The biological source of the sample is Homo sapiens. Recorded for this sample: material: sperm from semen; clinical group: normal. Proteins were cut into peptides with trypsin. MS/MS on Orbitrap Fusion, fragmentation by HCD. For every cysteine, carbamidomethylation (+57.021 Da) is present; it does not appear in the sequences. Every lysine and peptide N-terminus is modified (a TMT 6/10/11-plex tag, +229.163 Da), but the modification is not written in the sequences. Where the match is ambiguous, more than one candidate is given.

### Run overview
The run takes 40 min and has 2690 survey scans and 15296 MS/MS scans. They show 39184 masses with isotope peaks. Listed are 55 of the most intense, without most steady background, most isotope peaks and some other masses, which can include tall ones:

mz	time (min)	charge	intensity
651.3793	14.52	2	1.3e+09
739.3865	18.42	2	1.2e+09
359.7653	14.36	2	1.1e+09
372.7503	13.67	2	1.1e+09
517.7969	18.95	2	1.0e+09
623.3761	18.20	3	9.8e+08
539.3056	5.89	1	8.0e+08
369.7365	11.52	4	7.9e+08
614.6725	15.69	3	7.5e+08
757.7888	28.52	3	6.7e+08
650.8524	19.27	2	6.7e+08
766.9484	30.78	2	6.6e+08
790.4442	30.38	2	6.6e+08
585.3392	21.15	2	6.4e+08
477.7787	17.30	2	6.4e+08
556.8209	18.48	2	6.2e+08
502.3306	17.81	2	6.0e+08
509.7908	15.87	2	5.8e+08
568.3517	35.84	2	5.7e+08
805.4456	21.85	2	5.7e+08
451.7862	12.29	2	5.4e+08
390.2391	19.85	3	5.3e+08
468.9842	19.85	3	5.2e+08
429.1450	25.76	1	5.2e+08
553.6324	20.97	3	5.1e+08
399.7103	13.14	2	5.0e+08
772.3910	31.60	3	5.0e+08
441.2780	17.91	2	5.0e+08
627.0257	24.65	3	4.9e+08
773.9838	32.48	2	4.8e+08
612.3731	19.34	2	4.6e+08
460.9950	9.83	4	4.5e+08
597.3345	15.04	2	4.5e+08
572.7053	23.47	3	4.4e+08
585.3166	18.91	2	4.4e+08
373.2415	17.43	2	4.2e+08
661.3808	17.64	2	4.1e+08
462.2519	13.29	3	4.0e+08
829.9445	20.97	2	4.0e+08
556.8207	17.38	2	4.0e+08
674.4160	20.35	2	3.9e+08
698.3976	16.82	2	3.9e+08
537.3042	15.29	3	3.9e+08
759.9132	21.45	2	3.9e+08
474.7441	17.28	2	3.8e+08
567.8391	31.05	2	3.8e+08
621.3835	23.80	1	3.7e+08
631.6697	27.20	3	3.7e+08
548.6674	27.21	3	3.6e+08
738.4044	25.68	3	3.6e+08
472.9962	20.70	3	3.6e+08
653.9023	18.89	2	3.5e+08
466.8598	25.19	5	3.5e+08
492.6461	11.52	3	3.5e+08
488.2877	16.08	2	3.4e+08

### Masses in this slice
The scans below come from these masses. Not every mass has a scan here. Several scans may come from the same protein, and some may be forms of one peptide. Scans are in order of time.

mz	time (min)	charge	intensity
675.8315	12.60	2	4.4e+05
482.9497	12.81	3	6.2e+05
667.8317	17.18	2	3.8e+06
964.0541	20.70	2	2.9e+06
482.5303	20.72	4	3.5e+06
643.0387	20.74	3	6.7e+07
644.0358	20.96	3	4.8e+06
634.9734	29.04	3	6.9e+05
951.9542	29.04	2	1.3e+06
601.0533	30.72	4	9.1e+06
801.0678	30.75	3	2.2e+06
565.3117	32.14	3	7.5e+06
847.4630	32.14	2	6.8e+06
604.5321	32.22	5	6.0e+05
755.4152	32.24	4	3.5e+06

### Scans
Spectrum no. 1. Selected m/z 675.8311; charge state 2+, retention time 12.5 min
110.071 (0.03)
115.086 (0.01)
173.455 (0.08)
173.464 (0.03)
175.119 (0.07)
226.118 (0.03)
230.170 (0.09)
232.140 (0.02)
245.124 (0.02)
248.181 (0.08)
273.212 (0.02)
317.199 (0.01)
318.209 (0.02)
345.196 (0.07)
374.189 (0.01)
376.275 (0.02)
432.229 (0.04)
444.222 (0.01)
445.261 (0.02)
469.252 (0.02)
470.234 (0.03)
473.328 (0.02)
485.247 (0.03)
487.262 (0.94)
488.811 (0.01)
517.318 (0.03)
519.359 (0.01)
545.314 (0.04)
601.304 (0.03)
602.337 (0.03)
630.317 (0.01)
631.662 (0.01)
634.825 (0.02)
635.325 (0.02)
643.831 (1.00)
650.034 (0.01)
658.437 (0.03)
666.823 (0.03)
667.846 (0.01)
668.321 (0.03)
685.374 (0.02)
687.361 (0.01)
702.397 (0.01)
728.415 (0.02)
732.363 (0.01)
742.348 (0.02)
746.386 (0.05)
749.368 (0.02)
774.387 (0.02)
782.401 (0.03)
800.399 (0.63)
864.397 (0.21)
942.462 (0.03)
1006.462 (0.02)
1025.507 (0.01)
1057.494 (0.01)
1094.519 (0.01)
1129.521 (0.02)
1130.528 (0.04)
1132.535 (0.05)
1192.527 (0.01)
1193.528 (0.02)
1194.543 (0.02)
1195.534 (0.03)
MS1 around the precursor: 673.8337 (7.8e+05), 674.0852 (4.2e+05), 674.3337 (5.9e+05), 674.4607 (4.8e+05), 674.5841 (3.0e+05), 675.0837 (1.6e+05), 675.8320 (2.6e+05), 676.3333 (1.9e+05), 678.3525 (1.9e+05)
Peaks accounted for:
175.119 → y1
487.262 → y4
1006.462 → y9
345.196 → b1
432.229 → b2
545.314 → b3
602.337 → b4
749.368 → b5
864.397 → b6
245.124 → y2-NH3
469.252 → y4-H2O
470.234 → y4-NH3
742.348 → y7-CH4SO
942.462 → y9-CH4SO
685.374 → b5-CH4SO
800.399 → b6-CH4SO
1025.507 → b8-CH4SO
317.199 → a1
517.318 → a3
643.831 → p-CH4SO 2+
666.823 → p-H2O 2+
230.170 → tag ion
Possible peptides:
1. DSLGM[+15.9949]DPQSR [confident]

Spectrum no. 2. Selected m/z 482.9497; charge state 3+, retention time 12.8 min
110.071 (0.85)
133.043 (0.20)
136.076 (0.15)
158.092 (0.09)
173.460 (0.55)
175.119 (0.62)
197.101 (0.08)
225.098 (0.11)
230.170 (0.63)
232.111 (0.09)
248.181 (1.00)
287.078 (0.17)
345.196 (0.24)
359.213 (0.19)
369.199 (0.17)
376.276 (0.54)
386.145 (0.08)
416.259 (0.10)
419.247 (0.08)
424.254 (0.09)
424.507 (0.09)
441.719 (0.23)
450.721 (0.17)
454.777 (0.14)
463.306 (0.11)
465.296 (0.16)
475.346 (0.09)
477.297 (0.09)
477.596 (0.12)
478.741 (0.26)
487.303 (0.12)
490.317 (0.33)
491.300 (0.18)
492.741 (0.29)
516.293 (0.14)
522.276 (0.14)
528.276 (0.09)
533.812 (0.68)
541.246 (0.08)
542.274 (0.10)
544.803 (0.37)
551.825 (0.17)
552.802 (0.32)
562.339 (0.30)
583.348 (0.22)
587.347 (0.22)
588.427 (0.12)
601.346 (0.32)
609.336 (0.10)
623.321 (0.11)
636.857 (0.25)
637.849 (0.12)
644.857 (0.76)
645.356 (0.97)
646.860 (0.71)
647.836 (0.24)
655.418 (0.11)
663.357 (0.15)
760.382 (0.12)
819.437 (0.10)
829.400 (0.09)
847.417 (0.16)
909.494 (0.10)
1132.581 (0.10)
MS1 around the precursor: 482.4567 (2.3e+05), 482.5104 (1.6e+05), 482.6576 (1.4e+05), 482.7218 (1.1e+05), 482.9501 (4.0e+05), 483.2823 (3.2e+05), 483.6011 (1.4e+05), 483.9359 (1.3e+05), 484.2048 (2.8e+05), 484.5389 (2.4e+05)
Peaks accounted for:
175.119 → y1
416.259 → y4
487.303 → y7 2+
551.825 → y8 2+
345.196 → b1
516.293 → b5 2+
544.803 → b6 2+
601.346 → b7 2+
636.857 → b8 2+
158.092 → y1-NH3
528.276 → y5-NH3
230.170 → tag ion
Possible peptides:
1. DEKAEGIAR [confident]

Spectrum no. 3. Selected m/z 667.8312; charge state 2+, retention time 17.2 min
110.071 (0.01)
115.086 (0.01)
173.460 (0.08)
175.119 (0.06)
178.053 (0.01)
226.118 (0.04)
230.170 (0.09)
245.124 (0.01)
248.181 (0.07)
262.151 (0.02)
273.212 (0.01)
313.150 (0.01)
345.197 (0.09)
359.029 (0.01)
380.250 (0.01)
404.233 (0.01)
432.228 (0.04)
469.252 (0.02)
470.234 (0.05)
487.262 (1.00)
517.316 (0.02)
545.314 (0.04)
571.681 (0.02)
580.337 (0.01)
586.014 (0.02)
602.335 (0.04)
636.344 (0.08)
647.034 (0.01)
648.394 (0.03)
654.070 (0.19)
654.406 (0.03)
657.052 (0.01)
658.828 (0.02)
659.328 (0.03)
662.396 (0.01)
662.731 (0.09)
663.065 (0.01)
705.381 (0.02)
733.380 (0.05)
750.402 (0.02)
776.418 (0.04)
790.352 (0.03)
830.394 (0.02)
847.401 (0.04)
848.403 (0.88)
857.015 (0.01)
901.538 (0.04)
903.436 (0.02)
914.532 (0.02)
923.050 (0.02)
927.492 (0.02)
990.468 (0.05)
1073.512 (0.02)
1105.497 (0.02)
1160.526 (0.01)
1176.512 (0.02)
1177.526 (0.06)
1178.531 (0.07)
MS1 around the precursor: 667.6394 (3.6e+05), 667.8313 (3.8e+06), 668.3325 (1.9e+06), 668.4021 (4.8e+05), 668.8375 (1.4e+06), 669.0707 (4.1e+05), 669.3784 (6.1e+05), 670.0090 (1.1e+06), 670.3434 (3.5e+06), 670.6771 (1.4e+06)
Relative to scan 1, the neutral mass is about 16.00 Da lighter. Shared peaks include that scan's b1, b2, b3, b4, y1 and y4. Moved by the same mass: that scan's b5 to 733.380, b6 to 848.403, y9 to 990.468.
Peaks accounted for:
175.119 → y1
262.151 → y2
487.262 → y4
790.352 → y7
903.436 → y8
990.468 → y9
345.197 → b1
432.228 → b2
545.314 → b3
602.335 → b4
733.380 → b5
848.403 → b6
1073.512 → b8
245.124 → y2-NH3
469.252 → y4-H2O
470.234 → y4-NH3
830.394 → b6-H2O
404.233 → a2
517.316 → a3
705.381 → a5
658.828 → p-H2O 2+
226.118 → int(PQ)
313.150 → int(PQS)
230.170 → tag ion
659.328 → p-H2O 2+ isotope
Possible peptides:
1. DSLGMDPQSR [confident]

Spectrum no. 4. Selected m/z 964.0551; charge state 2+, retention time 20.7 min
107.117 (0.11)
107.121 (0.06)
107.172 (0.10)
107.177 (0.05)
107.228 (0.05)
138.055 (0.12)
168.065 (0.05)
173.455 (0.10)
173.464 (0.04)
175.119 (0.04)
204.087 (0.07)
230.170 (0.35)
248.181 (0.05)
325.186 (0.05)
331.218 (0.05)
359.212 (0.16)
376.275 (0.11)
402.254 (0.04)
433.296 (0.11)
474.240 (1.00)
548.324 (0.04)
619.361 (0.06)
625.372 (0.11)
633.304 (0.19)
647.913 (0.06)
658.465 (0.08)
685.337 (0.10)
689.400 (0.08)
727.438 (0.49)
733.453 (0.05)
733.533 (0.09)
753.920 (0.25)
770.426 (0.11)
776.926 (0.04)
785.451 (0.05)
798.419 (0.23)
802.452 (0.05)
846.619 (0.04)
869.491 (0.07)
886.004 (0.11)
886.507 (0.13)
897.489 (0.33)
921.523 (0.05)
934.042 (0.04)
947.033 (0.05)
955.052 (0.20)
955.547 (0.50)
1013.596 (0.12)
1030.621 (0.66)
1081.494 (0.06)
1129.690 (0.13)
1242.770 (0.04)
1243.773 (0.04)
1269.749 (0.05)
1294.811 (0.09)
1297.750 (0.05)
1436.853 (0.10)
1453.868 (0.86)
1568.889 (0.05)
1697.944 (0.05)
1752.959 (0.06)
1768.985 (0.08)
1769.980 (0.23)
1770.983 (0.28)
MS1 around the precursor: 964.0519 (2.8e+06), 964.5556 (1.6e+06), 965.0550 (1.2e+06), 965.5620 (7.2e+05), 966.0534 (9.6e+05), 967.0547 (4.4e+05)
Peaks accounted for:
175.119 → y1
733.453 → y4
1030.621 → y7
1129.690 → y8
1242.770 → y9
1453.868 → y11
727.438 → y11 2+
1568.889 → y12
359.212 → b1
474.240 → b2
685.337 → b4
798.419 → b5
897.489 → b6
1013.596 → y7-NH3
1436.853 → y11-NH3
331.218 → a1
770.426 → a5
869.491 → a6
955.052 → p-H2O 2+
955.547 → p-NH3 2+
325.186 → int(PNL)
230.170 → tag ion
1243.773 → y9 isotope
Possible peptides:
1. EDPNLVPSISNKR [confident]

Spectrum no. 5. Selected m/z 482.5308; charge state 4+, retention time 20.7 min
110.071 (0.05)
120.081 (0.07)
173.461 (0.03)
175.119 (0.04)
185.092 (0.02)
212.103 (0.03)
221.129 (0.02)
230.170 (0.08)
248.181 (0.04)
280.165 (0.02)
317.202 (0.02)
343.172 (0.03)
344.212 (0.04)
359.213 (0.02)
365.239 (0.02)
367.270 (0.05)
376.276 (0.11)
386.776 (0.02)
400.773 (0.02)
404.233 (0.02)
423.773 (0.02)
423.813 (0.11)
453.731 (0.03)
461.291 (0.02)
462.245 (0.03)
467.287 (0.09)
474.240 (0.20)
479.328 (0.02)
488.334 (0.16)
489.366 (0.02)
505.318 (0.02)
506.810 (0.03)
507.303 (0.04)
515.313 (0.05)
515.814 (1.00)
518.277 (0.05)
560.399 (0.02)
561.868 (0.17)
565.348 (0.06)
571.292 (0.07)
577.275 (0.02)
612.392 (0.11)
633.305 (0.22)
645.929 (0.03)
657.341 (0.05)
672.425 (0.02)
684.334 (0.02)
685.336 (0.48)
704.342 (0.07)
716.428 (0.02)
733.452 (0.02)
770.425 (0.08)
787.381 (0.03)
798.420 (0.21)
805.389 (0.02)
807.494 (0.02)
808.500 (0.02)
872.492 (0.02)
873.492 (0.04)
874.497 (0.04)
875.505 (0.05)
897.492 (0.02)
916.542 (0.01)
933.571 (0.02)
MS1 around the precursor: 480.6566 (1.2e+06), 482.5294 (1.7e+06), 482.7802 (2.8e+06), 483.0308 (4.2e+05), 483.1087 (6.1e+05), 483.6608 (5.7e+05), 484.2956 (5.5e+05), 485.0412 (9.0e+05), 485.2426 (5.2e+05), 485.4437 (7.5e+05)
Same neutral mass as scan 4, at another charge and at about the same time. Shared peaks include that scan's b1, b2, b4, b5, b6, y1 and y4.
Peaks accounted for:
175.119 → y1
733.452 → y4
423.773 → y5 2+
933.571 → y6
467.287 → y6 2+
515.814 → y7 2+
344.212 → y7 3+
565.348 → y8 2+
359.213 → b1
474.240 → b2
571.292 → b3
685.336 → b4
798.420 → b5
897.492 → b6
716.428 → y4-NH3
916.542 → y6-NH3
506.810 → y7-H2O 2+
507.303 → y7-NH3 2+
657.341 → a4
770.425 → a5
185.092 → int(PS)
212.103 → int(PN)
672.425 → int(ISNK)
230.170 → tag ion
Possible peptides:
1. EDPNLVPSISNKR [confident]

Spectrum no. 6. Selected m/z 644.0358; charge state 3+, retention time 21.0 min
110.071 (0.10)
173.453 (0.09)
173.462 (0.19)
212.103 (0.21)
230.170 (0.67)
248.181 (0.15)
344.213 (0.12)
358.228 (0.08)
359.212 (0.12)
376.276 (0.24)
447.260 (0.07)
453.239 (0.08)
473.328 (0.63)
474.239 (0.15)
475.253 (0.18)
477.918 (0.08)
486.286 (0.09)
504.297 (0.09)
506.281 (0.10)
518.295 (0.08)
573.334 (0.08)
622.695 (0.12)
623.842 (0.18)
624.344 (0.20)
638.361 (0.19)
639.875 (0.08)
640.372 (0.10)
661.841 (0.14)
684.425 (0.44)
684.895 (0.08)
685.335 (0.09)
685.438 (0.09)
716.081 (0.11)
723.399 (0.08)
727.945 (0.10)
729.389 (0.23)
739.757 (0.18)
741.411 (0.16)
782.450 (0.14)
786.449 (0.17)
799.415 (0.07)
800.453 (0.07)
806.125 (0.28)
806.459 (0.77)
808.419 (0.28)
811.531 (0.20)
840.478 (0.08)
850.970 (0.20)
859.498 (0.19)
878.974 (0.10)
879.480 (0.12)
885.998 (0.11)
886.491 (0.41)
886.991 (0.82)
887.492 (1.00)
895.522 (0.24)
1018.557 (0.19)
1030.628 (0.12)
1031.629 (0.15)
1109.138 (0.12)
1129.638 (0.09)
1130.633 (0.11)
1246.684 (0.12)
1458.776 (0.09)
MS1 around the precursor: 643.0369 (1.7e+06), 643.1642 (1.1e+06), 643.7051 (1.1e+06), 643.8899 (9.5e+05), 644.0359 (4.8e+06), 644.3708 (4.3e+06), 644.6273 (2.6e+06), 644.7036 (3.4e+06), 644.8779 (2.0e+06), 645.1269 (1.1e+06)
Peaks accounted for:
376.276 → y1
473.328 → y2
684.425 → y4
895.522 → y6
786.449 → y11 2+
359.212 → b1
506.281 → b2
518.295 → b6 2+
1246.684 → b8
623.842 → b8 2+
729.389 → b10 2+
808.419 → b4-NH3
453.239 → b5-NH3 2+
1018.557 → b6-NH3
638.361 → p-NH3 3+
230.170 → tag ion
624.344 → b8 2+ isotope
Possible peptides:
1. EFYRPIPNPNPK [confident]

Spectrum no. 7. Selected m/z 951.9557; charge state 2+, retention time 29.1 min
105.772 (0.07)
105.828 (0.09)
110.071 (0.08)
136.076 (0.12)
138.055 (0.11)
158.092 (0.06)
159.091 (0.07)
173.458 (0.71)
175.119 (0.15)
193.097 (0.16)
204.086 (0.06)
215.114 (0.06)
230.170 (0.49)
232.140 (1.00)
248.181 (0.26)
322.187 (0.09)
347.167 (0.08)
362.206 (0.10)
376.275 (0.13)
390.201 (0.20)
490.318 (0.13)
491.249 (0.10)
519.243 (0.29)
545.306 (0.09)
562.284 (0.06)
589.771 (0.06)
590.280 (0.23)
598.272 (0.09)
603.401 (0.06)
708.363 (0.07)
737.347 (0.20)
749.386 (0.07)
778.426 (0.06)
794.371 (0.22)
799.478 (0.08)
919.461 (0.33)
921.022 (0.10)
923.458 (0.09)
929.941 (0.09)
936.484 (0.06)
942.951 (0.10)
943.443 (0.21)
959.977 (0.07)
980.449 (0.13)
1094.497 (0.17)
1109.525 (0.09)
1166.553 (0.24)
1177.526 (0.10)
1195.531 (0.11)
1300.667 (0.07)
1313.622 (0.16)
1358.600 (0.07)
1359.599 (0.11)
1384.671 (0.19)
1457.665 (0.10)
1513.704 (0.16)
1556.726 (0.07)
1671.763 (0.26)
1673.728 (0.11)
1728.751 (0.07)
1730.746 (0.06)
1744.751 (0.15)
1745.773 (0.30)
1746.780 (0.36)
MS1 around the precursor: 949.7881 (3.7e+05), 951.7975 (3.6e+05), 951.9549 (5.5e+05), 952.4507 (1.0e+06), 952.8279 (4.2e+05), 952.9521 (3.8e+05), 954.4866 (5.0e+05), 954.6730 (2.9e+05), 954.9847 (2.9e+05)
Peaks accounted for:
175.119 → y1
232.140 → y2
347.167 → y3
545.306 → y5
708.363 → y6
923.458 → y8
1109.525 → y9
1166.553 → y10
1313.622 → y11
1384.671 → y12
1513.704 → y13
390.201 → b1
519.243 → b2
590.280 → b3
737.347 → b4
794.371 → b5
980.449 → b6
1094.497 → b7
1195.531 → b8
1358.600 → b9
1457.665 → b10
1556.726 → b11
1671.763 → b12
158.092 → y1-NH3
215.114 → y2-NH3
1177.526 → b8-H2O
362.206 → a1
491.249 → a2
562.284 → a3
942.951 → p-H2O 2+
943.443 → p-NH3 2+
136.076 → imm. Y
159.091 → imm. W
230.170 → tag ion
1359.599 → b9 isotope
Possible peptides:
1. CEAFGWNTYVVDGR [confident]

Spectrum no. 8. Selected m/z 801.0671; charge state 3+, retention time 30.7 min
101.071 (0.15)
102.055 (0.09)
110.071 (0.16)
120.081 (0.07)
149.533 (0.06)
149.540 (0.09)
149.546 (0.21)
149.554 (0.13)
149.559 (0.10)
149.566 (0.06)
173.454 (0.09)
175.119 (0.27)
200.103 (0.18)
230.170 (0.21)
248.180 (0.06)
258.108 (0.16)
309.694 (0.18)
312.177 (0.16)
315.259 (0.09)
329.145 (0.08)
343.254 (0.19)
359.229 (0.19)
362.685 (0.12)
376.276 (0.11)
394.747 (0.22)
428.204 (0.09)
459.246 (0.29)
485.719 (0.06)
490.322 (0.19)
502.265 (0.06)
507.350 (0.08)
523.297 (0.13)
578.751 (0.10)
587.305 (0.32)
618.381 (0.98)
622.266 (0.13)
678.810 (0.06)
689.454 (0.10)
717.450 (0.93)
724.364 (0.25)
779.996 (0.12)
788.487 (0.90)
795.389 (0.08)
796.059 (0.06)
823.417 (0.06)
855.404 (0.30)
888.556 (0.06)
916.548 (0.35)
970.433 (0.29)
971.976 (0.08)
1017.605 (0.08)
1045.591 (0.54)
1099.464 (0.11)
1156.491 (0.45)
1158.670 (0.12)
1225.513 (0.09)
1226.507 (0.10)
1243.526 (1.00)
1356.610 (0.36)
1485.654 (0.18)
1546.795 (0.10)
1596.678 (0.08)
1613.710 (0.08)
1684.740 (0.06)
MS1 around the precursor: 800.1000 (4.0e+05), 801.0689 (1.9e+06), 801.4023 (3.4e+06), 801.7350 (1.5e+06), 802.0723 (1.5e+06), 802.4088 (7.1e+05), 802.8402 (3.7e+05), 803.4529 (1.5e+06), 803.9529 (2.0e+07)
Peaks accounted for:
175.119 → y1
312.177 → y2
459.246 → y3
587.305 → y4
724.364 → y5
362.685 → y5 2+
855.404 → y6
428.204 → y6 2+
970.433 → y7
485.719 → y7 2+
1099.464 → y8
1156.491 → y9
578.751 → y9 2+
1243.526 → y10
622.266 → y10 2+
1356.610 → y11
678.810 → y11 2+
1485.654 → y12
1613.710 → y13
1684.740 → y14
343.254 → b1
490.322 → b2
618.381 → b3
717.450 → b4
788.487 → b5
916.548 → b6
1045.591 → b7
1158.670 → b8
1546.795 → b12
971.976 → b15 2+
1225.513 → y10-H2O
1226.507 → y10-NH3
1596.678 → y13-NH3
315.259 → a1
689.454 → a4
795.389 → p-NH3 3+
200.103 → int(AQ)
258.108 → int(QE)
329.145 → int(AQE)
101.071 → imm. Q
102.055 → imm. E
110.071 → imm. H
120.081 → imm. F
230.170 → tag ion
Possible peptides:
1. IFQVAQELSGEDMHQFHR [confident]

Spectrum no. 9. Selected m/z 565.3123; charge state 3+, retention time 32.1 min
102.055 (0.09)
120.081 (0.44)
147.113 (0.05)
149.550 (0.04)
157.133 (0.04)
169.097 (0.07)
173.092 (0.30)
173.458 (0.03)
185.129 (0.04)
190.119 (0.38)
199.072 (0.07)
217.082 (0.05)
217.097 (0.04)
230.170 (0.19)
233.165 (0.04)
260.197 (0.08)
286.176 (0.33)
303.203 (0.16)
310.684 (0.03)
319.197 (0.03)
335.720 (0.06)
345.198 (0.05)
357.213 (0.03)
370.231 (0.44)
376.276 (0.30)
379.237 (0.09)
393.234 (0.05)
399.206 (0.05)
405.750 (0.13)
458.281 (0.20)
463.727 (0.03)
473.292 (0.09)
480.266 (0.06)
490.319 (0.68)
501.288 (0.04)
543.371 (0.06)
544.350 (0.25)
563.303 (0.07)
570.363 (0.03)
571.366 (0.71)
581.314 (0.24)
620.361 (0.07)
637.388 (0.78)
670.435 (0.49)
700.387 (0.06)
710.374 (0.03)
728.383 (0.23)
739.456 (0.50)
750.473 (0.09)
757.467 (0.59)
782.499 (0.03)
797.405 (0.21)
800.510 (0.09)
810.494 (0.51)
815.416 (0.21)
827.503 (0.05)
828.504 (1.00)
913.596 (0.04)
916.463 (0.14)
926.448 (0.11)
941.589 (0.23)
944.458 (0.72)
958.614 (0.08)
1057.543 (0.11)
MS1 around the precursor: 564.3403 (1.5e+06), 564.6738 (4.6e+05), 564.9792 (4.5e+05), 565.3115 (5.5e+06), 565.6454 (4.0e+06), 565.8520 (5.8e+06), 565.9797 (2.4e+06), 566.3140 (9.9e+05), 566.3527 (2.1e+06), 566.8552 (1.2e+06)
Peaks accounted for:
376.276 → y1
490.319 → y2
637.388 → y3
319.197 → y3 2+
750.473 → y4
393.234 → b1
480.266 → b2
581.314 → b3
728.383 → b4
815.416 → b5
944.458 → b6
1057.543 → b7
473.292 → y2-NH3
620.361 → y3-NH3
310.684 → y3-NH3 2+
563.303 → b3-H2O
710.374 → b4-H2O
797.405 → b5-H2O
926.448 → b6-H2O
700.387 → a4
916.463 → a6
102.055 → imm. E
120.081 → imm. F
230.170 → tag ion
Possible peptides:
1. YSTFSEIFNK [confident]

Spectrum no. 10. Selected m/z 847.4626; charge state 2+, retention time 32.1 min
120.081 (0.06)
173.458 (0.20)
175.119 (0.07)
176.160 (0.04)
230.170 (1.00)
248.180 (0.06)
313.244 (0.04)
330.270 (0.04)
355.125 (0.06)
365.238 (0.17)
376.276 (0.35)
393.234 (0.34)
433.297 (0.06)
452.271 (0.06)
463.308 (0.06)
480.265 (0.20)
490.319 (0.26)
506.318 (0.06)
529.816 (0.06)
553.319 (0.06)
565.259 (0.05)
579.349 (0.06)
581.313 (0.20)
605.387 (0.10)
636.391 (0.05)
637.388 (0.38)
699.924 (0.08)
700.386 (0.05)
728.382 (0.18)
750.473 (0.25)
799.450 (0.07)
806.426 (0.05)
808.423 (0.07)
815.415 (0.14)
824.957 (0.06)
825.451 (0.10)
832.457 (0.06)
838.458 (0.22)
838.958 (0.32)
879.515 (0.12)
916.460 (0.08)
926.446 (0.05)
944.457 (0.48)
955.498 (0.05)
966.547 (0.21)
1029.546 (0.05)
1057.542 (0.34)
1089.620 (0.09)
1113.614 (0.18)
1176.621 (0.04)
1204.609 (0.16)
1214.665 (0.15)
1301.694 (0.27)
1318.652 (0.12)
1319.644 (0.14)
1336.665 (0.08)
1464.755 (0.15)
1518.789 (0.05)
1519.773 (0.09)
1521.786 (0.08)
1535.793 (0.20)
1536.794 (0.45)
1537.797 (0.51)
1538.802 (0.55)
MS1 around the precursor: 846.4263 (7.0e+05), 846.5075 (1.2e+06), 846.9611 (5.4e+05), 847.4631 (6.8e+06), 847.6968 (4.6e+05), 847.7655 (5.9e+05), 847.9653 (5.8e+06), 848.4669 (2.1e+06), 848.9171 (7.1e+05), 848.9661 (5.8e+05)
The same neutral mass as scan 9, in a different charge state and at about the same time. The peaks in common include that scan's b4, b5, b6, b7, y1, y2, y3 and y4.
Peaks accounted for:
376.276 → y1
490.319 → y2
637.388 → y3
750.473 → y4
879.515 → y5
966.547 → y6
1113.614 → y7
1214.665 → y8
1301.694 → y9
393.234 → b1
480.265 → b2
581.313 → b3
728.382 → b4
815.415 → b5
944.457 → b6
1057.542 → b7
1204.609 → b8
1318.652 → b9
926.446 → b6-H2O
365.238 → a1
452.271 → a2
553.319 → a3
700.386 → a4
916.460 → a6
1029.546 → a7
1176.621 → a8
838.458 → p-H2O 2+
838.958 → p-NH3 2+
120.081 → imm. F
230.170 → tag ion
1319.644 → b9 isotope
Possible peptides:
1. YSTFSEIFNK [confident]

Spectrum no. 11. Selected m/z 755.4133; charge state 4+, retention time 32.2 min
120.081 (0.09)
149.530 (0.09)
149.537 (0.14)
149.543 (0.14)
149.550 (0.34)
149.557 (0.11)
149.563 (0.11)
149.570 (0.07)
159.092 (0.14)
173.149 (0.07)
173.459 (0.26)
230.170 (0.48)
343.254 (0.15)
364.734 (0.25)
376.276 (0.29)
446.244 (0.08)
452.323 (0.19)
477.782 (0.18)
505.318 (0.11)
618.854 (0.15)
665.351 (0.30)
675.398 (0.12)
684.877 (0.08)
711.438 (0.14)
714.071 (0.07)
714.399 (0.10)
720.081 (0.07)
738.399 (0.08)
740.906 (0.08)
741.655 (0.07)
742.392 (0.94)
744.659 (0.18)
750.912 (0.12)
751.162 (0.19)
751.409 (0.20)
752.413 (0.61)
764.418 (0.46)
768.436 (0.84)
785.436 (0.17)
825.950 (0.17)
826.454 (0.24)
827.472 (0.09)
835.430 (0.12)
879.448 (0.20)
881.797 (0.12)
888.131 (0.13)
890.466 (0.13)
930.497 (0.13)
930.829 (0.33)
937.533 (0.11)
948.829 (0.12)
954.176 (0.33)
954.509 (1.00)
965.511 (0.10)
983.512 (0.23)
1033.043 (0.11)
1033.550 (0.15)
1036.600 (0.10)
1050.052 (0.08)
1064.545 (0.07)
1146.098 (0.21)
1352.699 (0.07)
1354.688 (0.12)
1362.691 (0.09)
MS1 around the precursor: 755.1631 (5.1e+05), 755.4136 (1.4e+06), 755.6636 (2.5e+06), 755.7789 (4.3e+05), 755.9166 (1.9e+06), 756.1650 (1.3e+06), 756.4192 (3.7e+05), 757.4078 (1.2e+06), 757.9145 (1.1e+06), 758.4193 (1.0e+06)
Peaks accounted for:
376.276 → y1
505.318 → y2
665.351 → y3
764.418 → y4
879.448 → y5
618.854 → y6 2+
675.398 → y7 2+
768.436 → y8 2+
825.950 → y9 2+
890.466 → y10 2+
983.512 → y11 2+
1033.043 → y12 2+
1146.098 → y14 2+
343.254 → b1
364.734 → b4 2+
477.782 → b6 2+
684.877 → b9 2+
742.392 → b10 2+
835.430 → b11 2+
714.071 → b13 3+
752.413 → b14 3+
785.436 → b15 3+
881.797 → b17 3+
711.438 → b4-NH3
937.533 → b6-NH3
1036.600 → b7-NH3
750.912 → p-H2O 4+
751.162 → p-NH3 4+
159.092 → imm. W
230.170 → tag ion
714.399 → b13 3+ isotope
751.409 → p-NH3 4+ isotope
826.454 → y9 2+ isotope
1033.550 → y12 2+ isotope
Possible peptides:
1. ITQRPEVWEDWLKDVCEK [confident]

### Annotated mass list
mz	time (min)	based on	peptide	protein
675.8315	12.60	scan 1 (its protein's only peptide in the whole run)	DSLGM[+15.9949]DPQSR	CIMIP4 (rests on one peptide)
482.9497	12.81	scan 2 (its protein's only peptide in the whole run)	DEKAEGIAR	PIK3C2A (rests on one peptide)
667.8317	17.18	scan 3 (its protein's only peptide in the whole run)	DSLGMDPQSR	CIMIP4 (rests on one peptide)
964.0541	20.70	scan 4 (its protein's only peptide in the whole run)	EDPNLVPSISNKR	COX5B (rests on one peptide)
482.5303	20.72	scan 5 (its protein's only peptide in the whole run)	EDPNLVPSISNKR	COX5B (rests on one peptide)
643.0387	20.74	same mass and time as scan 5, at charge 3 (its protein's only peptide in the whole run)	EDPNLVPSISNKR	COX5B (rests on one peptide)
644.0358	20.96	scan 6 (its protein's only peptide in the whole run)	EFYRPIPNPNPK	SPMIP9 (rests on one peptide)
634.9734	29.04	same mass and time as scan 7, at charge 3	CEAFGWNTYVVDGR	TKTL1
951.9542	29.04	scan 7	CEAFGWNTYVVDGR	TKTL1
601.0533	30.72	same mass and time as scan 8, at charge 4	IFQVAQELSGEDMHQFHR	TSNAX
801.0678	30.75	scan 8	IFQVAQELSGEDMHQFHR	TSNAX
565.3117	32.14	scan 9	YSTFSEIFNK	TKTL1
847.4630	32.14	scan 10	YSTFSEIFNK	TKTL1
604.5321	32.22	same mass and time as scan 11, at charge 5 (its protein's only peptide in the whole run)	ITQRPEVWEDWLKDVCEK	MDH1B (rests on one peptide)
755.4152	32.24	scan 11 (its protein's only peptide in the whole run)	ITQRPEVWEDWLKDVCEK	MDH1B (rests on one peptide)

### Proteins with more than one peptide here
- Scans 7, 9 and 10: 2 peptides of Transketolase-like protein 1 (TKTL1, P51854). These scans cover residues 177-190 and 318-327 of its 596 residues.